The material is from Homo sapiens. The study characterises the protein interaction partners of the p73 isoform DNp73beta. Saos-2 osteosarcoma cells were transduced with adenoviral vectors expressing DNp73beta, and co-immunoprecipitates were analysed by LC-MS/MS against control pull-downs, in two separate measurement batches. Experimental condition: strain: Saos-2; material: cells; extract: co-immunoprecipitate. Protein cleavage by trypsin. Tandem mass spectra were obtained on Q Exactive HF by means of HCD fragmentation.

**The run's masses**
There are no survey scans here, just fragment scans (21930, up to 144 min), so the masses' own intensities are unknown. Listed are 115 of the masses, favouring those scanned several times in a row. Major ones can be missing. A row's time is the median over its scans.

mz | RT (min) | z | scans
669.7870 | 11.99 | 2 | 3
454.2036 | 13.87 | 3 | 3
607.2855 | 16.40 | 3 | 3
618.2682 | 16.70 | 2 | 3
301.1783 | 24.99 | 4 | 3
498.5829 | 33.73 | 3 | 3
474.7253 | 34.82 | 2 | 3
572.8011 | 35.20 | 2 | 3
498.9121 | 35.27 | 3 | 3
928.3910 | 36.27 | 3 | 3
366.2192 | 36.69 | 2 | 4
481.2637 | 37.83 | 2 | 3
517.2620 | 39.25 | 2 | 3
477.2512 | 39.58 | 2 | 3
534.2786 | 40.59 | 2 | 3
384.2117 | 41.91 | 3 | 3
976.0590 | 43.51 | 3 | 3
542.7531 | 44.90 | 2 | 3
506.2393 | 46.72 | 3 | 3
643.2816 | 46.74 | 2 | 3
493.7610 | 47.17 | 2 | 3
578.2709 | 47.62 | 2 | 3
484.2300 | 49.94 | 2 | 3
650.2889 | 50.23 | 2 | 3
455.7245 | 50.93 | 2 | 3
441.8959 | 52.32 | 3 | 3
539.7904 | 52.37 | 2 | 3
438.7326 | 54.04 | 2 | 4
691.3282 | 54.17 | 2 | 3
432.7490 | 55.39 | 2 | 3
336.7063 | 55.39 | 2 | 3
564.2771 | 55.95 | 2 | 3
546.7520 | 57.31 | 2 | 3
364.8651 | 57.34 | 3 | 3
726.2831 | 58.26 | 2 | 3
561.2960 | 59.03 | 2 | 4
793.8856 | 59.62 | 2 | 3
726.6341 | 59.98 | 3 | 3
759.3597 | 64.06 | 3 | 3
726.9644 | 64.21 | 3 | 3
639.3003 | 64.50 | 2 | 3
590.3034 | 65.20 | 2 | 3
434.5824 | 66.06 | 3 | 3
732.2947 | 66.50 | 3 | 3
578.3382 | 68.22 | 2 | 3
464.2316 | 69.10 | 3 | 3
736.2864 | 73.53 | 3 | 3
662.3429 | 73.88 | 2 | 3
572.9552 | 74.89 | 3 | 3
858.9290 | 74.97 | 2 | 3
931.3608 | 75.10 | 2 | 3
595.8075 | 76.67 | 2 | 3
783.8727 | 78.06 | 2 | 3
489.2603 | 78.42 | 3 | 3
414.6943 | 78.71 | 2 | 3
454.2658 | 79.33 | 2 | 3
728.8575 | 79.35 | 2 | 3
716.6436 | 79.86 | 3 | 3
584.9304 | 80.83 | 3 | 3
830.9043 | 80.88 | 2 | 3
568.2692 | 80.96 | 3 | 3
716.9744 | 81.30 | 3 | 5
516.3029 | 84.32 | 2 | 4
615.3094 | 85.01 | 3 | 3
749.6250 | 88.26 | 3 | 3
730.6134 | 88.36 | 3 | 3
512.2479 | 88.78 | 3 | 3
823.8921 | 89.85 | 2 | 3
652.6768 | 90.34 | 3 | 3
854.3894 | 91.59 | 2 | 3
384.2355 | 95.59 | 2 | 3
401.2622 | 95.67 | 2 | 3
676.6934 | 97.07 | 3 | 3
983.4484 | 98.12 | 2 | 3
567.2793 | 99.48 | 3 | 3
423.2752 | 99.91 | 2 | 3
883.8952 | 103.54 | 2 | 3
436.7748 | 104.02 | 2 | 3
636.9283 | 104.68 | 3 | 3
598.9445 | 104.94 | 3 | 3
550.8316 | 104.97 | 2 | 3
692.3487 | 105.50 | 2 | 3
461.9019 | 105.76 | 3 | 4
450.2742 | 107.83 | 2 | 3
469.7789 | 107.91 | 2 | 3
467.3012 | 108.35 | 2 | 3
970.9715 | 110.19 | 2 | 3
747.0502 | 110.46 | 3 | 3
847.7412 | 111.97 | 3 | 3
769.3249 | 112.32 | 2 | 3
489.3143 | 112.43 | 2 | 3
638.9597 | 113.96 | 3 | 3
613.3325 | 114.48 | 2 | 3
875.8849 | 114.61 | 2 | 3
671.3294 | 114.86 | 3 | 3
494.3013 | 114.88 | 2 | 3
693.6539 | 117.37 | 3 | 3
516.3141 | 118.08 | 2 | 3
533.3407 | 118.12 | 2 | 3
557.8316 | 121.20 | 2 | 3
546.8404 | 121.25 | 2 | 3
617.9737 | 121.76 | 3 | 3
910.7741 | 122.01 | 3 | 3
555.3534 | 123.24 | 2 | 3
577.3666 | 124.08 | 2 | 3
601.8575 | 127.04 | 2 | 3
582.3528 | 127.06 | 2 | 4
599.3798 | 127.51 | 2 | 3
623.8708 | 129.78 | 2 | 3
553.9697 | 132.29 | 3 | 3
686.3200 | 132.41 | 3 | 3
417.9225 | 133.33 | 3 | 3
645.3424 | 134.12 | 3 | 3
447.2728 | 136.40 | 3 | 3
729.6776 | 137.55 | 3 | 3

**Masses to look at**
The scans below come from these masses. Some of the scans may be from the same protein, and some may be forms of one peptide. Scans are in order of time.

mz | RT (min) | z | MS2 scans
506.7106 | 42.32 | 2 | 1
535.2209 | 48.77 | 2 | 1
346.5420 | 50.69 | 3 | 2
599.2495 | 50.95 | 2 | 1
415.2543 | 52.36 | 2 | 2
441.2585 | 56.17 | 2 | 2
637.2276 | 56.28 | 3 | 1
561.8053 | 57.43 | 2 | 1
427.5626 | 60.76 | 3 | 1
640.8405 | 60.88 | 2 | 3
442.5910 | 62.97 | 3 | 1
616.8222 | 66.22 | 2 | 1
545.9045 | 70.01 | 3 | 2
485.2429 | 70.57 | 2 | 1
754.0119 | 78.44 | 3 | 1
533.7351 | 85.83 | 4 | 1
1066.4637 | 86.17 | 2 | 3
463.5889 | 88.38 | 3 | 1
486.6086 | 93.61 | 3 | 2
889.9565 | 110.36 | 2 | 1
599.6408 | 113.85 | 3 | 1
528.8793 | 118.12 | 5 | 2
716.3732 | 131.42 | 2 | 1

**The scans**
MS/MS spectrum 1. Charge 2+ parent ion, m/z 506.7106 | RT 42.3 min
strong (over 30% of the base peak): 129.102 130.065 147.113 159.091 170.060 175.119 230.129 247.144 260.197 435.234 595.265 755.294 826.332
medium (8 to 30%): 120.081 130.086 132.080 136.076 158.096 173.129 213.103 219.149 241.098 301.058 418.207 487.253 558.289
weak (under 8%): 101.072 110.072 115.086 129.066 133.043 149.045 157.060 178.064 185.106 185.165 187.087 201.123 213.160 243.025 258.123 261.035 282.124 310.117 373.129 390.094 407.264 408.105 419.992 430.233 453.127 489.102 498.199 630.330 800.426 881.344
Best candidate: WAC(cam)C(cam)PYR (confidence 99%)
From: Progranulin (GRN, P28799)
Annotated peaks:
m/z 133.043: immonium C(cam)
m/z 136.076: immonium Y
m/z 159.091: immonium W
m/z 175.119: y1
m/z 230.129: a2
m/z 258.123: b2
m/z 418.207: y3-NH3
m/z 435.234: y3
m/z 498.199: precursor-NH3++
m/z 595.265: y4
m/z 755.294: y5
m/z 826.332: y6

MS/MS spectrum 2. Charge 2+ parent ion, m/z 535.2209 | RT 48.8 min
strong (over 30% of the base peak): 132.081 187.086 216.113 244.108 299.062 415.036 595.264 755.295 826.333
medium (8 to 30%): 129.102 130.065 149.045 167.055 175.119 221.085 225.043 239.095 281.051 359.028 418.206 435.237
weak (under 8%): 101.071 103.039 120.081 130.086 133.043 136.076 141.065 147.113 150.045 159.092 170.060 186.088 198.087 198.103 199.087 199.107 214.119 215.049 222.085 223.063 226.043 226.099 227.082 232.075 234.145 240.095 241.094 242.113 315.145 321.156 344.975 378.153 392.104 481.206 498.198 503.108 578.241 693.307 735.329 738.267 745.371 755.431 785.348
Compared with scan 1, the neutral mass is about 57.02 Da heavier. Recurring here: that scan's y1, y3, y4, y5 and y6. Shifted by that mass: that scan's b2 to 315.145 (b3 here).
Best candidate: GWAC(cam)C(cam)PYR (confidence 99%)
From: Progranulin (GRN, P28799)
Annotated peaks:
m/z 133.043: immonium C(cam)
m/z 136.076: immonium Y
m/z 159.092: immonium W
m/z 175.119: y1
m/z 216.113: a2
m/z 226.099: b2-H2O
m/z 232.075: int. AC(cam)
m/z 244.108: b2
m/z 315.145: b3
m/z 321.156: y2-NH3
m/z 378.153: y5++
m/z 392.104: int. AC(cam)C(cam)
m/z 418.206: y3-NH3
m/z 435.237: y3
m/z 498.198: y7-NH3++
m/z 578.241: y4-NH3
m/z 595.264: y4
m/z 738.267: y5-NH3
m/z 755.295: y5
m/z 826.333: y6

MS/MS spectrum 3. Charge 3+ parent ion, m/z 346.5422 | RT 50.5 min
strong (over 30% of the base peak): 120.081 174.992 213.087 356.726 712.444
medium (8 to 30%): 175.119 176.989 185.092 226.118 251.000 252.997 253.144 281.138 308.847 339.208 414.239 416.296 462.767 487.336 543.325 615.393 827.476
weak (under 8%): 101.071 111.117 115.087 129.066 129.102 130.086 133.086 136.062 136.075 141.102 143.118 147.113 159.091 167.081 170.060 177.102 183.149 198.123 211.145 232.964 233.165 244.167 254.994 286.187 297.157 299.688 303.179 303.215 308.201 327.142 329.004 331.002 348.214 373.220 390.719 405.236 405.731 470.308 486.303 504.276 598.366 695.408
Best candidate: LPDPQALKR (confidence 99%)
From: Progranulin (GRN, P28799)
Annotated peaks:
m/z 101.071: immonium Q
m/z 175.119: y1
m/z 183.149: a2
m/z 185.092: int. PD-CO
m/z 198.123: int. PQ-CO
m/z 211.145: b2
m/z 213.087: int. PD
m/z 226.118: int. PQ
m/z 244.167: y4++
m/z 286.187: y2-NH3
m/z 297.157: int. PQA
m/z 299.688: y5-NH3++
m/z 303.215: y2
m/z 308.201: y5++
m/z 308.847: y8+++
m/z 348.214: y6-NH3++
m/z 356.726: y6++
m/z 405.236: y7-H2O++
m/z 405.731: y7-NH3++
m/z 414.239: y7++
m/z 416.296: y3
m/z 462.767: y8++
m/z 470.308: y4-NH3
m/z 487.336: y4
m/z 598.366: y5-NH3
m/z 615.393: y5
m/z 695.408: y6-NH3
m/z 712.444: y6
m/z 827.476: y7

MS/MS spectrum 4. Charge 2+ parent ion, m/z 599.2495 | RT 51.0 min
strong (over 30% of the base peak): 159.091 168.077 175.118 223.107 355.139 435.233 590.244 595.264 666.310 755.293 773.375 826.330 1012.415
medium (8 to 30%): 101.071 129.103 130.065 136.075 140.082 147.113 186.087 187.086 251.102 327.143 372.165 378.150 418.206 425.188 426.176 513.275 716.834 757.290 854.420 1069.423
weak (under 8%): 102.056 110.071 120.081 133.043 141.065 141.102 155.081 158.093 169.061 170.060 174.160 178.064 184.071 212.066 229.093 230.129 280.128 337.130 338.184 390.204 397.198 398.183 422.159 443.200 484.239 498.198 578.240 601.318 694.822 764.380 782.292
Against scan 2, this peptide measures about 128.06 Da heavier. Recurring here: that scan's y1, y3, y4, y5, y5++ and y6. Shifted by that mass: that scan's b2 to 372.165 (b3 here), b3 to 443.200 (b4 here).
Best candidate: QGWAC(cam)C(cam)PYR (confidence 99%)
From: Progranulin (GRN, P28799)
Annotated peaks:
m/z 101.071: a1
m/z 133.043: immonium C(cam)
m/z 136.075: immonium Y
m/z 158.093: a2
m/z 159.091: immonium W
m/z 168.077: b2-H2O
m/z 169.061: b2-NH3
m/z 175.118: y1
m/z 186.087: b2
m/z 338.184: y2
m/z 355.139: b3-NH3
m/z 372.165: b3
m/z 378.150: y5++
m/z 418.206: y3-NH3
m/z 425.188: b4-H2O
m/z 426.176: b4-NH3
m/z 435.233: y3
m/z 443.200: b4
m/z 498.198: y7-NH3++
m/z 578.240: y4-NH3
m/z 590.244: precursor-H2O++
m/z 595.264: y4
m/z 755.293: y5
m/z 826.330: y6
m/z 1012.415: y7
m/z 1069.423: y8

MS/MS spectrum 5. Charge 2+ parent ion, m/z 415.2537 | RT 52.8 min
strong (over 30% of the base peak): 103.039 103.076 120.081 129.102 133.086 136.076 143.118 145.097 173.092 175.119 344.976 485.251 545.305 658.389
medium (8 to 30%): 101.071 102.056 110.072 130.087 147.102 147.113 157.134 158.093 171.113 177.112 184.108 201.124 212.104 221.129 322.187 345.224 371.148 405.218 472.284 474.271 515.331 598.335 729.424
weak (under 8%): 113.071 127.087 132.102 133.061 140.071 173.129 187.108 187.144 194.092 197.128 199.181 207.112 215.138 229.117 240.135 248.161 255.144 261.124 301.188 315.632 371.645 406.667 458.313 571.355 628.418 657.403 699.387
Best candidate: KRAGEIR (confidence 55%)
From: Isoform 2 of Voltage-gated potassium channel KCNC4 (KCNC4, Q03721-2), if the peptide is right
Annotated peaks:
m/z 102.056: immonium E
m/z 158.093: y1-NH3
m/z 175.119: y1
m/z 474.271: y4
m/z 545.305: y5

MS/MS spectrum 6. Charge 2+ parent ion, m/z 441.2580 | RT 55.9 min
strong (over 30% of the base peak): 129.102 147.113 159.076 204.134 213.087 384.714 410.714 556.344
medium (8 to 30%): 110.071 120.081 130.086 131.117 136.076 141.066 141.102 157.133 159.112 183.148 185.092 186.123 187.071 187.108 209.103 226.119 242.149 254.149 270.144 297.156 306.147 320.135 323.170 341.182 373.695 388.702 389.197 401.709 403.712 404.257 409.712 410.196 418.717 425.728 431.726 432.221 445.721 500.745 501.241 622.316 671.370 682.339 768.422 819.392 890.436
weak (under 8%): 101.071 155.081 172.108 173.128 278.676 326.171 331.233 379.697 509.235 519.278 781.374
Compared with scan 3, the neutral mass is about 156.10 Da lighter. Shifted by that mass, divided by the ion's charge: scan 3's y2 to 147.113 (y1 here), y4 to 331.233 (y3 here), y6 to 556.344 (y5 here), y6++ to 278.676 (y5++ here), y7 to 671.370 (y6 here).
Best candidate: LPDPQALK (confidence 99%)
From: Progranulin (GRN, P28799)
Annotated peaks:
m/z 101.071: immonium Q
m/z 129.102: y1-H2O
m/z 130.086: y1-NH3
m/z 147.113: y1
m/z 183.148: a2
m/z 278.676: y5++
m/z 297.156: int. PQA
m/z 326.171: b3
m/z 331.233: y3
m/z 384.714: y7++
m/z 509.235: int. PDPQA
m/z 556.344: y5
m/z 622.316: b6
m/z 671.370: y6
m/z 768.422: y7

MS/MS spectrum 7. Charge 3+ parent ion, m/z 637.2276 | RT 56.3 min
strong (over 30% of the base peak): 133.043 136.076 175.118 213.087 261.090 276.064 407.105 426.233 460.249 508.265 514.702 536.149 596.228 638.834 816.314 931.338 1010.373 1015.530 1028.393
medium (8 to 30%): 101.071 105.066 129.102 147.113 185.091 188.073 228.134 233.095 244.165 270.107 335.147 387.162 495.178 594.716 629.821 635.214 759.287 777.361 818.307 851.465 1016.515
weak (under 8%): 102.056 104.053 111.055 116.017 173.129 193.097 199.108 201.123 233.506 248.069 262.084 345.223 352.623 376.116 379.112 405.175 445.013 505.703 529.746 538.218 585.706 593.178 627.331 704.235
Best candidate: C(cam)DMEVSC(cam)PDGYTC(cam)C(cam)R (confidence 99%)
From: Progranulin (GRN, P28799)
Annotated peaks:
m/z 102.056: immonium E
m/z 104.053: immonium M
m/z 133.043: a1
m/z 136.076: immonium Y
m/z 175.118: y1
m/z 185.091: int. PD-CO
m/z 213.087: int. PD
m/z 233.095: int. ME-CO
m/z 248.069: a2
m/z 261.090: int. ME
m/z 262.084: int. TC(cam)
m/z 270.107: int. PDG
m/z 276.064: b2
m/z 335.147: y2
m/z 376.116: int. DME
m/z 379.112: a3
m/z 407.105: b3
m/z 495.178: y3
m/z 514.702: y8++
m/z 536.149: b4
m/z 585.706: y9-H2O++
m/z 594.716: y9++
m/z 596.228: y4
m/z 635.214: b5
m/z 704.235: b6-H2O
m/z 759.287: y5
m/z 816.314: y6
m/z 931.338: y7
m/z 1010.373: y8-H2O
m/z 1028.393: y8

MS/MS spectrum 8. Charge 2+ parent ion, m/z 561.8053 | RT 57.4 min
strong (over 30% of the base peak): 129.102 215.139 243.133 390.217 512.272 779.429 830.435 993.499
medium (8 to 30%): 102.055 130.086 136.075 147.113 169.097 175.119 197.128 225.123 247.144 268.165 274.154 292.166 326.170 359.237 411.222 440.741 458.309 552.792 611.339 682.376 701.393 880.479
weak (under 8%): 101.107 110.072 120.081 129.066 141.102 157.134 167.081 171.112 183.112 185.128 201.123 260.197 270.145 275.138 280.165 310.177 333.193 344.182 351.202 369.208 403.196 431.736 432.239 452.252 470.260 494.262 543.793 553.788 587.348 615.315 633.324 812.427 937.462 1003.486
Best candidate: ELTPAVTTYK (confidence 99%)
From: Immunoglobulin G-binding protein G (spg, P06654, Streptococcus sp.), a common contaminant
Annotated peaks:
m/z 101.107: immonium K
m/z 102.055: a1
m/z 129.102: y1-H2O
m/z 130.086: y1-NH3
m/z 136.075: immonium Y
m/z 141.102: int. PA-CO
m/z 147.113: y1
m/z 169.097: int. PA
m/z 171.112: int. AV
m/z 183.112: int. VT-H2O
m/z 201.123: int. VT
m/z 215.139: a2
m/z 225.123: b2-H2O
m/z 243.133: b2
m/z 268.165: int. PAV
m/z 270.145: int. TPA
m/z 292.166: y2-H2O
m/z 310.177: y2
m/z 326.170: b3-H2O
m/z 344.182: b3
m/z 390.217: y7++
m/z 411.222: y3
m/z 431.736: y8-H2O++
m/z 432.239: y8-H2O++ iso1
m/z 440.741: y8++
m/z 470.260: int. PAVTT
m/z 494.262: b5-H2O
m/z 512.272: b5
m/z 611.339: b6
m/z 633.324: int. PAVTTY
m/z 682.376: y6
m/z 779.429: y7
m/z 880.479: y8

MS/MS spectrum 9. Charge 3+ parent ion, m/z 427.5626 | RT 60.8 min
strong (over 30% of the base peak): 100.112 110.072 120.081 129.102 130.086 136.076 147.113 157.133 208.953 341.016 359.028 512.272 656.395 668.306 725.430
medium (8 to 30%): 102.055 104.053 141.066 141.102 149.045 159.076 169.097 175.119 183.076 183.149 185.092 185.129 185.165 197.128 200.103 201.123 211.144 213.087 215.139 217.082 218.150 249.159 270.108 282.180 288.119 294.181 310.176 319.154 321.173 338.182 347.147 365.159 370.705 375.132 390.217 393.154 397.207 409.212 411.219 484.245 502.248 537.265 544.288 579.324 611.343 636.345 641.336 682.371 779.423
Compared with scan 8, the neutral mass is about 158.07 Da heavier. Recurring here: scan 8's y1, y2, y3, y6, y7 and y7++. Moved by the same mass: that scan's b3 to 502.248 (b5 here).
Best candidate: ASELTPAVTTYK (confidence 99%)
From: Immunoglobulin G-binding protein G (spg, P06654, Streptococcus sp.), a common contaminant
Annotated peaks:
m/z 102.055: immonium E
m/z 129.102: y1-H2O
m/z 130.086: y1-NH3
m/z 136.076: immonium Y
m/z 141.066: b2-H2O
m/z 147.113: y1
m/z 159.076: b2
m/z 270.108: b3-H2O
m/z 288.119: b3
m/z 310.176: y2
m/z 390.217: y7++
m/z 411.219: y3
m/z 484.245: b5-H2O
m/z 502.248: b5
m/z 512.272: y4
m/z 611.343: y5
m/z 682.371: y6
m/z 779.423: y7

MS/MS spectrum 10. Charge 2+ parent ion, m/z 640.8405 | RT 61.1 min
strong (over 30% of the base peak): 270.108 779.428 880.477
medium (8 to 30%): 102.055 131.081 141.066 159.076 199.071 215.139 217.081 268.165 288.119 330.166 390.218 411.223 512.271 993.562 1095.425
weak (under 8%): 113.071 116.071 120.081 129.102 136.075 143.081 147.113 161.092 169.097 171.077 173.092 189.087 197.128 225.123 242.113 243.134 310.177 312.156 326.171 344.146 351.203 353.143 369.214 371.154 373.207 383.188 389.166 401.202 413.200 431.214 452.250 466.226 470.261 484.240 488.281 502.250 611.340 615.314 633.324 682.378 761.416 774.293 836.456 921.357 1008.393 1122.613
The same neutral mass as scan 9, in a different charge state and at about the same time. Shared peaks include scan 9's y1, y2, y3, y4, y5, y6, y7 and y7++.
Best candidate: ASELTPAVTTYK (confidence 99%)
From: Immunoglobulin G-binding protein G (spg, P06654, Streptococcus sp.), a common contaminant
Annotated peaks:
m/z 102.055: immonium E
m/z 129.102: y1-H2O
m/z 131.081: a2
m/z 136.075: immonium Y
m/z 141.066: b2-H2O
m/z 147.113: y1
m/z 159.076: b2
m/z 169.097: int. PA
m/z 189.087: int. SE-CO
m/z 197.128: int. LT-H2O
m/z 199.071: int. SE-H2O
m/z 215.139: int. LT
m/z 217.081: int. SE
m/z 225.123: int. EL-H2O
m/z 243.134: int. EL
m/z 268.165: int. PAV
m/z 270.108: b3-H2O
m/z 288.119: b3
m/z 310.177: y2
m/z 312.156: int. SEL-H2O
m/z 330.166: int. SEL
m/z 369.214: int. TPAV
m/z 373.207: a4
m/z 383.188: b4-H2O
m/z 390.218: y7++
m/z 401.202: b4
m/z 411.223: y3
m/z 431.214: int. SELT
m/z 470.261: int. PAVTT
m/z 484.240: b5-H2O
m/z 488.281: y9-H2O++
m/z 502.250: b5
m/z 512.271: y4
m/z 611.340: y5
m/z 633.324: int. PAVTTY
m/z 682.378: y6
m/z 761.416: y7-H2O
m/z 779.428: y7
m/z 880.477: y8
m/z 993.562: y9
m/z 1122.613: y10

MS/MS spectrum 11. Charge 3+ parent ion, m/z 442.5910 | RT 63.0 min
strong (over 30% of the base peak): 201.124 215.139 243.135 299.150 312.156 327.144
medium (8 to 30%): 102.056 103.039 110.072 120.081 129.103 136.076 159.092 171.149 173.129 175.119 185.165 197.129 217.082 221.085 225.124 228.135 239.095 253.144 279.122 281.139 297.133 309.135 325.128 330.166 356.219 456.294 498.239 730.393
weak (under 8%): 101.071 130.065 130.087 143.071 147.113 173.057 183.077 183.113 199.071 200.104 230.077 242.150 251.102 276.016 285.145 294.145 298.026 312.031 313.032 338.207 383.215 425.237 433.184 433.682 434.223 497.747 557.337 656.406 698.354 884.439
Best candidate: unidentified

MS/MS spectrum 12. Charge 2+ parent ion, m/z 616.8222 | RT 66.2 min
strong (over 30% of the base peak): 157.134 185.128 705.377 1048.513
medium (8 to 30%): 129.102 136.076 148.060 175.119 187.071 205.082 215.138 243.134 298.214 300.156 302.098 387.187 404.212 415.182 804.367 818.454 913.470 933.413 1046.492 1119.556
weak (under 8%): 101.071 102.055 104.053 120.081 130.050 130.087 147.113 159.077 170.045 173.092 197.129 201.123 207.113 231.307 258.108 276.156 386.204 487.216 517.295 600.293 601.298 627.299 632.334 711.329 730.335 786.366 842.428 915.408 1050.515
Best candidate: LADDLSTLQEK (confidence 99%)
From: Nuclear mitotic apparatus protein 1 (NUMA1, Q14980)
Annotated peaks:
m/z 101.071: immonium Q
m/z 102.055: immonium E
m/z 129.102: y1-H2O
m/z 130.087: y1-NH3
m/z 147.113: y1
m/z 157.134: a2
m/z 159.077: int. AD-CO
m/z 185.128: b2
m/z 187.071: int. AD
m/z 197.129: int. TL-H2O
m/z 201.123: int. LS
m/z 215.138: int. TL
m/z 258.108: int. QE
m/z 276.156: y2
m/z 300.156: b3
m/z 302.098: int. ADD
m/z 386.204: y3-H2O
m/z 387.187: y3-NH3
m/z 404.212: y3
m/z 415.182: b4
m/z 517.295: y4
m/z 705.377: y6
m/z 818.454: y7
m/z 1048.513: y9
m/z 1119.556: y10

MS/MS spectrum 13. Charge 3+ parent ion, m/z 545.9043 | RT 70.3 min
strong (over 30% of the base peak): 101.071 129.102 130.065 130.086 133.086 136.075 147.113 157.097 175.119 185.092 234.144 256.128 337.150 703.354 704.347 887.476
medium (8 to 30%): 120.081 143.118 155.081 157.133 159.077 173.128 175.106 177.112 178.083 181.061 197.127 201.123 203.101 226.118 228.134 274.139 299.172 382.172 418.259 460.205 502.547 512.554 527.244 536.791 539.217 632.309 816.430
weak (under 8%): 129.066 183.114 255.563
Best candidate: no confident match

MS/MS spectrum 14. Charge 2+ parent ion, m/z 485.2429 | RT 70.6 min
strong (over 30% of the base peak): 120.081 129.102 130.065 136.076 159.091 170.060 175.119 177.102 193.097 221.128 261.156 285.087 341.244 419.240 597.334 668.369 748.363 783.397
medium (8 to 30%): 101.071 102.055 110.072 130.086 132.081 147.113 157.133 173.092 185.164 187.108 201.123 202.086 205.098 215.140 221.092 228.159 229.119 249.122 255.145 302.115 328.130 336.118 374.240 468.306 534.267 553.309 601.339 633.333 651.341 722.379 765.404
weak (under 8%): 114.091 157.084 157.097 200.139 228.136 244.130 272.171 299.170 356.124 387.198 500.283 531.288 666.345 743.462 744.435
Best candidate: WDAPLRDP (confidence 99%)
From: Progranulin (GRN, P28799)
Annotated peaks:
m/z 159.091: immonium W
m/z 299.170: y5++
m/z 302.115: b2
m/z 387.198: y3
m/z 500.283: y4
m/z 597.334: y5
m/z 651.341: y6-NH3
m/z 668.369: y6
m/z 783.397: y7

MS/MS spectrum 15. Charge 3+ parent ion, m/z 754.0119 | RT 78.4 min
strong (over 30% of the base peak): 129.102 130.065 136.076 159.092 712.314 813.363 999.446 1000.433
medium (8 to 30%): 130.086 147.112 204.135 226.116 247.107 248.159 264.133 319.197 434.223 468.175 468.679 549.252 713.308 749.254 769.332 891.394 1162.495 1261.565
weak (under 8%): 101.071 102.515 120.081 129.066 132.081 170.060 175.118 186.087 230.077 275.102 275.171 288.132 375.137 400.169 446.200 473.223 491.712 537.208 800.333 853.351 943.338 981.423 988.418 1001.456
Best candidate: KQYANDNGVDGVWTYDDATK (confidence 99%)
From: Immunoglobulin G-binding protein G (spg, P06654, Streptococcus sp.), a common contaminant
Annotated peaks:
m/z 101.071: immonium Q
m/z 120.081: b2-H2O++
m/z 129.102: y1-H2O
m/z 130.086: y1-NH3
m/z 136.076: immonium Y
m/z 147.112: y1
m/z 159.092: immonium W
m/z 186.087: int. AN
m/z 230.077: int. ND
m/z 248.159: y2
m/z 288.132: int. WT
m/z 319.197: y3
m/z 434.223: y4
m/z 446.200: b8++
m/z 491.712: y8-NH3++
m/z 549.252: y5
m/z 712.314: y6
m/z 813.363: y7
m/z 891.394: b8
m/z 981.423: y8-H2O
m/z 999.446: y8
m/z 1162.495: b11
m/z 1261.565: b12

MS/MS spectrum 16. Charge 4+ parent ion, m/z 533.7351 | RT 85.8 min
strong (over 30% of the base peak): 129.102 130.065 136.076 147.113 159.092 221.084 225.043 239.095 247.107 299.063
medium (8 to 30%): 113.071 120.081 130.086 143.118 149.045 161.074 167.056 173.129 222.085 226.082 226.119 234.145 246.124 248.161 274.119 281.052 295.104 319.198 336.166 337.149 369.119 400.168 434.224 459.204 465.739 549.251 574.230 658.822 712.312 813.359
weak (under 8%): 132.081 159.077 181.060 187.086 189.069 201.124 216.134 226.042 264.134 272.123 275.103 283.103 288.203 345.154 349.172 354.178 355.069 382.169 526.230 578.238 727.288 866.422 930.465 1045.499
Relative to scan 15, the neutral mass is about 128.10 Da lighter. The peaks in common include that scan's y1, y2, y3, y4, y5, y6 and y7.
Best candidate: QYANDNGVDGVWTYDDATK (confidence 90%)
From: Immunoglobulin G-binding protein G (spg, P06654, Streptococcus sp.), a common contaminant
Annotated peaks:
m/z 129.102: y1-H2O
m/z 130.086: y1-NH3
m/z 136.076: immonium Y
m/z 147.113: y1
m/z 159.092: immonium W
m/z 248.161: y2
m/z 264.134: a2
m/z 272.123: int. GVD
m/z 274.119: b2-H2O
m/z 275.103: b2-NH3
m/z 319.198: y3
m/z 345.154: b3-H2O
m/z 434.224: y4
m/z 459.204: b4-H2O
m/z 549.251: y5
m/z 574.230: b5-H2O
m/z 712.312: y6
m/z 813.359: y7

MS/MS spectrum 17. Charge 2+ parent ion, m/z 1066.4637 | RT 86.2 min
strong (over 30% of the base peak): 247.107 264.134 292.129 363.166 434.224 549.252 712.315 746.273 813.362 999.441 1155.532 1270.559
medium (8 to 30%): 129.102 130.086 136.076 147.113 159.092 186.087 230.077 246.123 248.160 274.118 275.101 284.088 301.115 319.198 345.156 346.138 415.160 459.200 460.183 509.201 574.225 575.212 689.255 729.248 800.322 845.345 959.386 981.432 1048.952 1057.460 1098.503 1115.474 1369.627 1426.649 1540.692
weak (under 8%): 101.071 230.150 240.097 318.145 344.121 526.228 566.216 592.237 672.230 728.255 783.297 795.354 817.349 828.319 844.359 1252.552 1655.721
The same neutral mass as scan 16, in a different charge state and at about the same time. Shared peaks include that scan's y1, y2, y3, y4, y5, y6 and y7.
Best candidate: QYANDNGVDGVWTYDDATK (confidence 99%)
From: Immunoglobulin G-binding protein G (spg, P06654, Streptococcus sp.), a common contaminant
Annotated peaks:
m/z 101.071: a1
m/z 129.102: y1-H2O
m/z 130.086: y1-NH3
m/z 136.076: immonium Y
m/z 147.113: y1
m/z 159.092: immonium W
m/z 186.087: int. AN
m/z 230.077: int. ND
m/z 230.150: y2-H2O
m/z 248.160: y2
m/z 264.134: a2
m/z 274.118: b2-H2O
m/z 275.101: b2-NH3
m/z 292.129: b2
m/z 301.115: int. AND
m/z 319.198: y3
m/z 344.121: int. NDN
m/z 345.156: b3-H2O
m/z 346.138: b3-NH3
m/z 363.166: b3
m/z 415.160: int. ANDN
m/z 434.224: y4
m/z 459.200: b4-H2O
m/z 460.183: b4-NH3
m/z 549.252: y5
m/z 574.225: b5-H2O
m/z 575.212: b5-NH3
m/z 592.237: b5
m/z 689.255: b6-NH3
m/z 712.315: y6
m/z 746.273: b7-NH3
m/z 795.354: y7-H2O
m/z 813.362: y7
m/z 844.359: b8-H2O
m/z 845.345: b8-NH3
m/z 959.386: b9-H2O
m/z 981.432: y8-H2O
m/z 999.441: y8
m/z 1057.460: precursor-H2O++
m/z 1098.503: y9
m/z 1115.474: b11-H2O
m/z 1155.532: y10
m/z 1252.552: y11-H2O
m/z 1270.559: y11
m/z 1369.627: y12
m/z 1426.649: y13
m/z 1540.692: y14
m/z 1655.721: y15

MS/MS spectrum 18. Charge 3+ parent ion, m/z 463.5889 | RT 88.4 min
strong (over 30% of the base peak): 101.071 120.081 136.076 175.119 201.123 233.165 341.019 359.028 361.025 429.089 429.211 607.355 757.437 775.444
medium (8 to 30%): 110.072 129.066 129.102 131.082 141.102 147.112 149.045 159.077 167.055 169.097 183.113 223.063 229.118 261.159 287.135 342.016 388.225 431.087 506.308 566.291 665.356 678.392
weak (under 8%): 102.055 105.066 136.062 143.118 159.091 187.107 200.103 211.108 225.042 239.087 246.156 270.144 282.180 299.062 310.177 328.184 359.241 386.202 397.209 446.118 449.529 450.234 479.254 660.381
Best candidate: EVVSAQPATFLAR (confidence 99%)
From: Progranulin (GRN, P28799)
Annotated peaks:
m/z 101.071: immonium Q
m/z 102.055: a1
m/z 120.081: immonium F
m/z 175.119: y1
m/z 201.123: a2
m/z 211.108: b2-H2O
m/z 229.118: b2
m/z 246.156: y2
m/z 270.144: int. PAT
m/z 287.135: int. SAQ
m/z 310.177: b3-H2O
m/z 328.184: b3
m/z 359.241: y3
m/z 386.202: int. VSAQ
m/z 388.225: y7++
m/z 397.209: b4-H2O
m/z 506.308: y4
m/z 607.355: y5
m/z 660.381: y6-H2O
m/z 678.392: y6
m/z 757.437: y7-H2O
m/z 775.444: y7

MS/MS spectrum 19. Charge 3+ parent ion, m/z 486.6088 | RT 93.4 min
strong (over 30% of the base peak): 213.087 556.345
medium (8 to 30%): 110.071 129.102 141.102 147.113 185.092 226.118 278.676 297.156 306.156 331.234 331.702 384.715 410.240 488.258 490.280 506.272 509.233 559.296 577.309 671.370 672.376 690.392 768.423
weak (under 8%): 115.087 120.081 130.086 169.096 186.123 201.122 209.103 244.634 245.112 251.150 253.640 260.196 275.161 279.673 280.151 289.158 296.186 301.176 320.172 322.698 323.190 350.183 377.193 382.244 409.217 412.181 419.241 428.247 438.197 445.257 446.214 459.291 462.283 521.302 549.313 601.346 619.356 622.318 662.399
Compared with scan 6, this peptide measures about 576.30 Da heavier. Recurring here: that scan's y1, y3, y5, y5++, y6, y7 and y7++.
Best candidate: APAHLSLPDPQALK (confidence 99%)
From: Progranulin (GRN, P28799)
Annotated peaks:
m/z 110.071: immonium H
m/z 129.102: y1-H2O
m/z 130.086: y1-NH3
m/z 141.102: a2
m/z 147.113: y1
m/z 169.096: b2
m/z 185.092: int. PD-CO
m/z 201.122: int. LS
m/z 209.103: int. AH
m/z 213.087: int. PD
m/z 226.118: int. PQ
m/z 251.150: int. HL
m/z 260.196: y2
m/z 278.676: y5++
m/z 280.151: b6-H2O++
m/z 289.158: b6++
m/z 297.156: int. PQA
m/z 306.156: int. PAH
m/z 331.234: y3
m/z 377.193: b4
m/z 384.715: y7++
m/z 409.217: int. AHLS
m/z 410.240: int. PQAL
m/z 412.181: int. DPQA
m/z 419.241: int. PAHL
m/z 438.197: int. PDPQ
m/z 459.291: y4
m/z 462.283: a5
m/z 490.280: b5
m/z 506.272: int. PAHLS
m/z 509.233: int. PDPQA
m/z 549.313: a6
m/z 556.345: y5
m/z 559.296: b6-H2O
m/z 577.309: b6
m/z 619.356: int. PAHLSL
m/z 622.318: int. PDPQAL
m/z 662.399: a7
m/z 671.370: y6
m/z 672.376: b7-H2O
m/z 690.392: b7
m/z 768.423: y7

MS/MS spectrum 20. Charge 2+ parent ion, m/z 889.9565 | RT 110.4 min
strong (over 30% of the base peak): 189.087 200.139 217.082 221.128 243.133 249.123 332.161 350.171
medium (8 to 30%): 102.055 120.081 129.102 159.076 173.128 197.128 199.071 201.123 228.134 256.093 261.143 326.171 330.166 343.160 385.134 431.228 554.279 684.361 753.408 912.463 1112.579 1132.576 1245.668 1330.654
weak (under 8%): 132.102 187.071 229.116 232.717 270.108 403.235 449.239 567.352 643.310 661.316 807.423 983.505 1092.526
Best candidate: TFTVTEKPEVIDASEL (confidence 99%)
From: Immunoglobulin G-binding protein G (spg, P06654, Streptococcus sp.), a common contaminant
Annotated peaks:
m/z 102.055: immonium E
m/z 120.081: immonium F
m/z 132.102: y1
m/z 159.076: int. AS
m/z 173.128: int. TV-CO
m/z 187.071: int. DA
m/z 189.087: int. SE-CO
m/z 199.071: int. SE-H2O
m/z 201.123: int. TV
m/z 217.082: int. SE
m/z 221.128: a2
m/z 229.116: int. EV
m/z 243.133: y2-H2O
m/z 249.123: b2
m/z 261.143: y2
m/z 326.171: int. PEV
m/z 330.166: y3-H2O
m/z 332.161: b3-H2O
m/z 350.171: b3
m/z 431.228: b4-H2O
m/z 449.239: b4
m/z 554.279: int. PEVID
m/z 661.316: b6-H2O
m/z 807.423: b7
m/z 1132.576: b10
m/z 1245.668: b11
m/z 1330.654: y12

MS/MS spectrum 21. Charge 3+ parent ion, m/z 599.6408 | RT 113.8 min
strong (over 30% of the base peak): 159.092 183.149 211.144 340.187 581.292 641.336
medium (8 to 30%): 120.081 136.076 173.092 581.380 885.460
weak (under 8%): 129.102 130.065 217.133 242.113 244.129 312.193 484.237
Best candidate: unassigned

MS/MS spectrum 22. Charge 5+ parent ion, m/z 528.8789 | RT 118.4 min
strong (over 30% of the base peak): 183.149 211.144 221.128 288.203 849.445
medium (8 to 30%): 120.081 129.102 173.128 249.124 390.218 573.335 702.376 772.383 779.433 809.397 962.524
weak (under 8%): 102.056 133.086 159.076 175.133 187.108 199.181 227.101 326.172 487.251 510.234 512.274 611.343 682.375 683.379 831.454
Relative to scan 10, the neutral mass is about 1359.69 Da heavier. Shared peaks include that scan's y4, y5, y6, y7 and y7++.
Best candidate: TFTVTEKPEVIDASELTPAVTTYK (confidence 60%)
From: Immunoglobulin G-binding protein G (spg, P06654, Streptococcus sp.), a common contaminant, if the peptide is right
Annotated peaks:
m/z 102.056: immonium E
m/z 120.081: immonium F
m/z 129.102: y1-H2O
m/z 221.128: a2
m/z 249.124: b2
m/z 326.172: int. PEV
m/z 390.218: y7++
m/z 512.274: y4
m/z 611.343: y5
m/z 682.375: y6
m/z 779.433: y7

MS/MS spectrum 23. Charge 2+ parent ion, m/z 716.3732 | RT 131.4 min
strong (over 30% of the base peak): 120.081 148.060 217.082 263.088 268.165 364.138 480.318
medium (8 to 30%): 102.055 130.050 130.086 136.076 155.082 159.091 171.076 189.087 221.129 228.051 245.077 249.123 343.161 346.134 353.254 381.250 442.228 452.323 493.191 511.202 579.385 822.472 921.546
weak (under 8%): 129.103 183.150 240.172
Best candidate: GPLLVQDVVFTDE (confidence 99%)
From: Catalase (CAT, P04040)
Annotated peaks:
m/z 102.055: immonium E
m/z 120.081: immonium F
m/z 130.050: y1-H2O
m/z 148.060: y1
m/z 155.082: b2
m/z 189.087: int. TD-CO
m/z 217.082: int. TD
m/z 221.129: int. FT-CO
m/z 240.172: a3
m/z 245.077: y2-H2O
m/z 249.123: int. FT
m/z 263.088: y2
m/z 268.165: b3
m/z 343.161: int. VQD
m/z 353.254: a4
m/z 364.138: y3
m/z 381.250: b4
m/z 442.228: int. VQDV
m/z 452.323: a5
m/z 480.318: b5
m/z 493.191: y4-H2O
m/z 511.202: y4
m/z 822.472: b8
m/z 921.546: b9

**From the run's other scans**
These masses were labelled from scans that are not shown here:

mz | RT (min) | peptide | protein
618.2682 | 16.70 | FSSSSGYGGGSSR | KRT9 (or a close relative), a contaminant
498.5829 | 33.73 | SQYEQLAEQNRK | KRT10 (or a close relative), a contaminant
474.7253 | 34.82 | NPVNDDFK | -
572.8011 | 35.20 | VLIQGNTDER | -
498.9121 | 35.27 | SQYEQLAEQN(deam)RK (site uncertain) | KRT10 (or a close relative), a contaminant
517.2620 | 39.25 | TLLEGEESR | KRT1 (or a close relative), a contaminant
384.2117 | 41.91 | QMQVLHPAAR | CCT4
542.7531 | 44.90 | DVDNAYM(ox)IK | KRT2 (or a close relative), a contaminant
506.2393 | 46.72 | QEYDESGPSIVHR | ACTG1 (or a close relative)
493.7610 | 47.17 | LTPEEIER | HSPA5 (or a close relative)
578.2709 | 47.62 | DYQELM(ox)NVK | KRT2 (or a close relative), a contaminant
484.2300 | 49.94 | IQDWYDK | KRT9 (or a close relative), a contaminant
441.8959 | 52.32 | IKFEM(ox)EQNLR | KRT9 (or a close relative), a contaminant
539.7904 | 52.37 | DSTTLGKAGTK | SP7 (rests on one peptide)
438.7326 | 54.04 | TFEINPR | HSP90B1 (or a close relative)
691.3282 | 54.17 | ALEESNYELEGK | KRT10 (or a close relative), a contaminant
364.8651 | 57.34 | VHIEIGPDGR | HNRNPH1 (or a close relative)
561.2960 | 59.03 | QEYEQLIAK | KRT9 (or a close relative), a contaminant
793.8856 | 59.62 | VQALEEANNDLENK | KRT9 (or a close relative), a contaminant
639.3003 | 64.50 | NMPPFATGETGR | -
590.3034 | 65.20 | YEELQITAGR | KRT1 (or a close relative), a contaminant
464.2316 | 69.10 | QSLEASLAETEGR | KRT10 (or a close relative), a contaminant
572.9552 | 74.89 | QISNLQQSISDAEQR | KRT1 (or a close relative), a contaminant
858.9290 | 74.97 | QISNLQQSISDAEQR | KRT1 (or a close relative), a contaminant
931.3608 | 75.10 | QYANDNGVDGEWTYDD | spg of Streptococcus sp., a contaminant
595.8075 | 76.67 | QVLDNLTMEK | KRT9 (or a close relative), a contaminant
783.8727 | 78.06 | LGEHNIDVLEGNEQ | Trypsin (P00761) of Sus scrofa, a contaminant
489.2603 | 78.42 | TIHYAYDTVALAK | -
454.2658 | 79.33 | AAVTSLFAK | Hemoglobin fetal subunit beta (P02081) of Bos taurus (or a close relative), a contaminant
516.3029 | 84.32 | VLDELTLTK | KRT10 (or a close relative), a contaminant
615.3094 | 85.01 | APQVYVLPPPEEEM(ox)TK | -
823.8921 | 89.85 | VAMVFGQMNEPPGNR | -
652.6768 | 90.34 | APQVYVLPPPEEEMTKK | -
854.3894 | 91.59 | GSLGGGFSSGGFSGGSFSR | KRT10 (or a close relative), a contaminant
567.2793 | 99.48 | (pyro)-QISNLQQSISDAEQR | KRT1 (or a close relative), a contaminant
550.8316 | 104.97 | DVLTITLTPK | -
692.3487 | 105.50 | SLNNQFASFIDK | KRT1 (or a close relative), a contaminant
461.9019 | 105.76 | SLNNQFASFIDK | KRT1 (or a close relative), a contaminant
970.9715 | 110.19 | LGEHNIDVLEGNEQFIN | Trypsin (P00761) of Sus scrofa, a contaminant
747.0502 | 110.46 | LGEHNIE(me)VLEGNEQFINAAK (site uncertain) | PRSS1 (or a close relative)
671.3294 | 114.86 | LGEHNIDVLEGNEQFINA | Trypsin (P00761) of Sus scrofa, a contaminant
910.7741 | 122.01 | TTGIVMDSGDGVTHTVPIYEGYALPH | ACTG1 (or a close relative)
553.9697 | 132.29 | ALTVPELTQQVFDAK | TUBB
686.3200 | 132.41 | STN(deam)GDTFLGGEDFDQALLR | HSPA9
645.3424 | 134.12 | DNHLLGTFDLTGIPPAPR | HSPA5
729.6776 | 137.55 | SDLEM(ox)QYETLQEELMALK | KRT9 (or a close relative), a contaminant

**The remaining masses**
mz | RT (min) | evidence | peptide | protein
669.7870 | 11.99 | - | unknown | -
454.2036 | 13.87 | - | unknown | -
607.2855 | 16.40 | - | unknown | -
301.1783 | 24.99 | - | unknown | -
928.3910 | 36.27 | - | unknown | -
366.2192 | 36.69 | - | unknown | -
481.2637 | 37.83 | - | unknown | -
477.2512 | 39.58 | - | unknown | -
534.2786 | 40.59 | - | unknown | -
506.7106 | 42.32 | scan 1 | WAC(cam)C(cam)PYR | GRN
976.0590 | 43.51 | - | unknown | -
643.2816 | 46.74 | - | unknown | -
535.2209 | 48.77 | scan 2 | GWAC(cam)C(cam)PYR | GRN
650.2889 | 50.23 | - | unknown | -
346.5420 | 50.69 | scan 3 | LPDPQALKR | GRN
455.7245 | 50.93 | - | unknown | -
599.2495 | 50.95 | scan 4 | QGWAC(cam)C(cam)PYR | GRN
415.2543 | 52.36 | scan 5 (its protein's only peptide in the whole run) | KRAGEIR (uncertain) | KCNC4, if the peptide is right (rests on one peptide)
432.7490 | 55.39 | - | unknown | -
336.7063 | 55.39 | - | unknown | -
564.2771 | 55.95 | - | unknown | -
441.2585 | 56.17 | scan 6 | LPDPQALK | GRN
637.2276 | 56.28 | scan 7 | C(cam)DMEVSC(cam)PDGYTC(cam)C(cam)R | GRN
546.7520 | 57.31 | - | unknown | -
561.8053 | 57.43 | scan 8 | ELTPAVTTYK | spg of Streptococcus sp., a contaminant
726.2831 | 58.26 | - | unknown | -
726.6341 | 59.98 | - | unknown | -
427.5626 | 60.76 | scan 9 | ASELTPAVTTYK | spg of Streptococcus sp., a contaminant
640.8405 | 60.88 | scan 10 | ASELTPAVTTYK | spg of Streptococcus sp., a contaminant
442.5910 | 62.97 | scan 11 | unknown | -
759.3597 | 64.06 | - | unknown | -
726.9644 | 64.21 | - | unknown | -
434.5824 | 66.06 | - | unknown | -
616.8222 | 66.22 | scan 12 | LADDLSTLQEK | NUMA1
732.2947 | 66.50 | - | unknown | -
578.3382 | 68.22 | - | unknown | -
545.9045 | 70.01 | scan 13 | unknown | -
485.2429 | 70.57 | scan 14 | WDAPLRDP | GRN
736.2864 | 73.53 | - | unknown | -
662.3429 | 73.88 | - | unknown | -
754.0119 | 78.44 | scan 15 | KQYANDNGVDGVWTYDDATK | spg of Streptococcus sp., a contaminant
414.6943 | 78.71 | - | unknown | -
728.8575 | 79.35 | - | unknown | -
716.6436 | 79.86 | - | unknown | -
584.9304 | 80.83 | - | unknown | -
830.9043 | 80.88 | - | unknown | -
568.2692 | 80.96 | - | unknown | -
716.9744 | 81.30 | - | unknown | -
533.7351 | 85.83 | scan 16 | QYANDNGVDGVWTYDDATK | spg of Streptococcus sp., a contaminant
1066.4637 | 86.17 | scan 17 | QYANDNGVDGVWTYDDATK | spg of Streptococcus sp., a contaminant
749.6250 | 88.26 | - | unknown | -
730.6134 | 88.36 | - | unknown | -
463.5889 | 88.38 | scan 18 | EVVSAQPATFLAR | GRN
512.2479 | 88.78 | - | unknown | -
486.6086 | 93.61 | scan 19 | APAHLSLPDPQALK | GRN
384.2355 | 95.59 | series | probably a PEG-type polymer or detergent, one of a series 44.026 Da apart in neutral mass | -
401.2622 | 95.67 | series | probably a PEG-type polymer or detergent, one of a series 44.026 Da apart in neutral mass | -
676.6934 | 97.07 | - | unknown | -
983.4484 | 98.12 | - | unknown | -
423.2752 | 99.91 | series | probably a PEG-type polymer or detergent, one of a series 44.026 Da apart in neutral mass | -
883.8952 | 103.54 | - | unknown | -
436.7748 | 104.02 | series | probably a PEG-type polymer or detergent, one of a series 44.026 Da apart in neutral mass | -
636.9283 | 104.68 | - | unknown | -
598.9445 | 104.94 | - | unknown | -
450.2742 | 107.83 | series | probably a PEG-type polymer or detergent, one of a series 44.026 Da apart in neutral mass | -
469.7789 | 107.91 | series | probably a PEG-type polymer or detergent, one of a series 44.026 Da apart in neutral mass | -
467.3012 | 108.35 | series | probably a PEG-type polymer or detergent, one of a series 44.026 Da apart in neutral mass | -
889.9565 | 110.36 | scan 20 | TFTVTEKPEVIDASEL | spg of Streptococcus sp., a contaminant
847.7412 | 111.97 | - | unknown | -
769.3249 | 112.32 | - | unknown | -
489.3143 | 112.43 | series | probably a PEG-type polymer or detergent, one of a series 44.026 Da apart in neutral mass | -
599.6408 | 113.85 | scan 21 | unknown | -
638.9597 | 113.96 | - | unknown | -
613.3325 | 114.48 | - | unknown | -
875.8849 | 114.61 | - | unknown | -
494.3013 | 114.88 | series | probably a PEG-type polymer or detergent, one of a series 44.026 Da apart in neutral mass | -
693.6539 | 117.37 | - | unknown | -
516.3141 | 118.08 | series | probably a PEG-type polymer or detergent, one of a series 44.026 Da apart in neutral mass | -
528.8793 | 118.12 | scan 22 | TFTVTEKPEVIDASELTPAVTTYK (uncertain) | spg of Streptococcus sp., a contaminant, if the peptide is right
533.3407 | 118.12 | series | probably a PEG-type polymer or detergent, one of a series 44.026 Da apart in neutral mass | -
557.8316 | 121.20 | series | probably a PEG-type polymer or detergent, one of a series 44.026 Da apart in neutral mass | -
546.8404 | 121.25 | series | probably a PEG-type polymer or detergent, one of a series 44.026 Da apart in neutral mass | -
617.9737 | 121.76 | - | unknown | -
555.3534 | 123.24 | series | probably a PEG-type polymer or detergent, one of a series 44.026 Da apart in neutral mass | -
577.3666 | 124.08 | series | probably a PEG-type polymer or detergent, one of a series 44.026 Da apart in neutral mass | -
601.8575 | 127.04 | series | probably a PEG-type polymer or detergent, one of a series 44.026 Da apart in neutral mass | -
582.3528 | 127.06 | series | probably a PEG-type polymer or detergent, one of a series 44.026 Da apart in neutral mass | -
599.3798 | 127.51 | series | probably a PEG-type polymer or detergent, one of a series 44.026 Da apart in neutral mass | -
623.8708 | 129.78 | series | probably a PEG-type polymer or detergent, one of a series 44.026 Da apart in neutral mass | -
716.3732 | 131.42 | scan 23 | GPLLVQDVVFTDE | CAT
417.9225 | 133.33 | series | probably a PEG-type polymer or detergent, one of a series 44.026 Da apart in neutral mass | -
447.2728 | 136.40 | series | probably a PEG-type polymer or detergent, one of a series 44.026 Da apart in neutral mass | -

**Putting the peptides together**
- Scans 1, 2, 3, 4, 6, 7, 14, 18 and 19: 9 peptides of Progranulin (GRN, P28799). These scans cover residues 284-298, 348-362, 498-510, 539-547 and 580-587 of its 593 residues.
- Scans 8, 9, 10, 15, 16, 17 and 20: 5 peptides of Immunoglobulin G-binding protein G (spg, P06654, Streptococcus sp.), a common contaminant. These scans cover residues 277-300 and 327-346 of its 448 residues. Scan 22 may belong here too.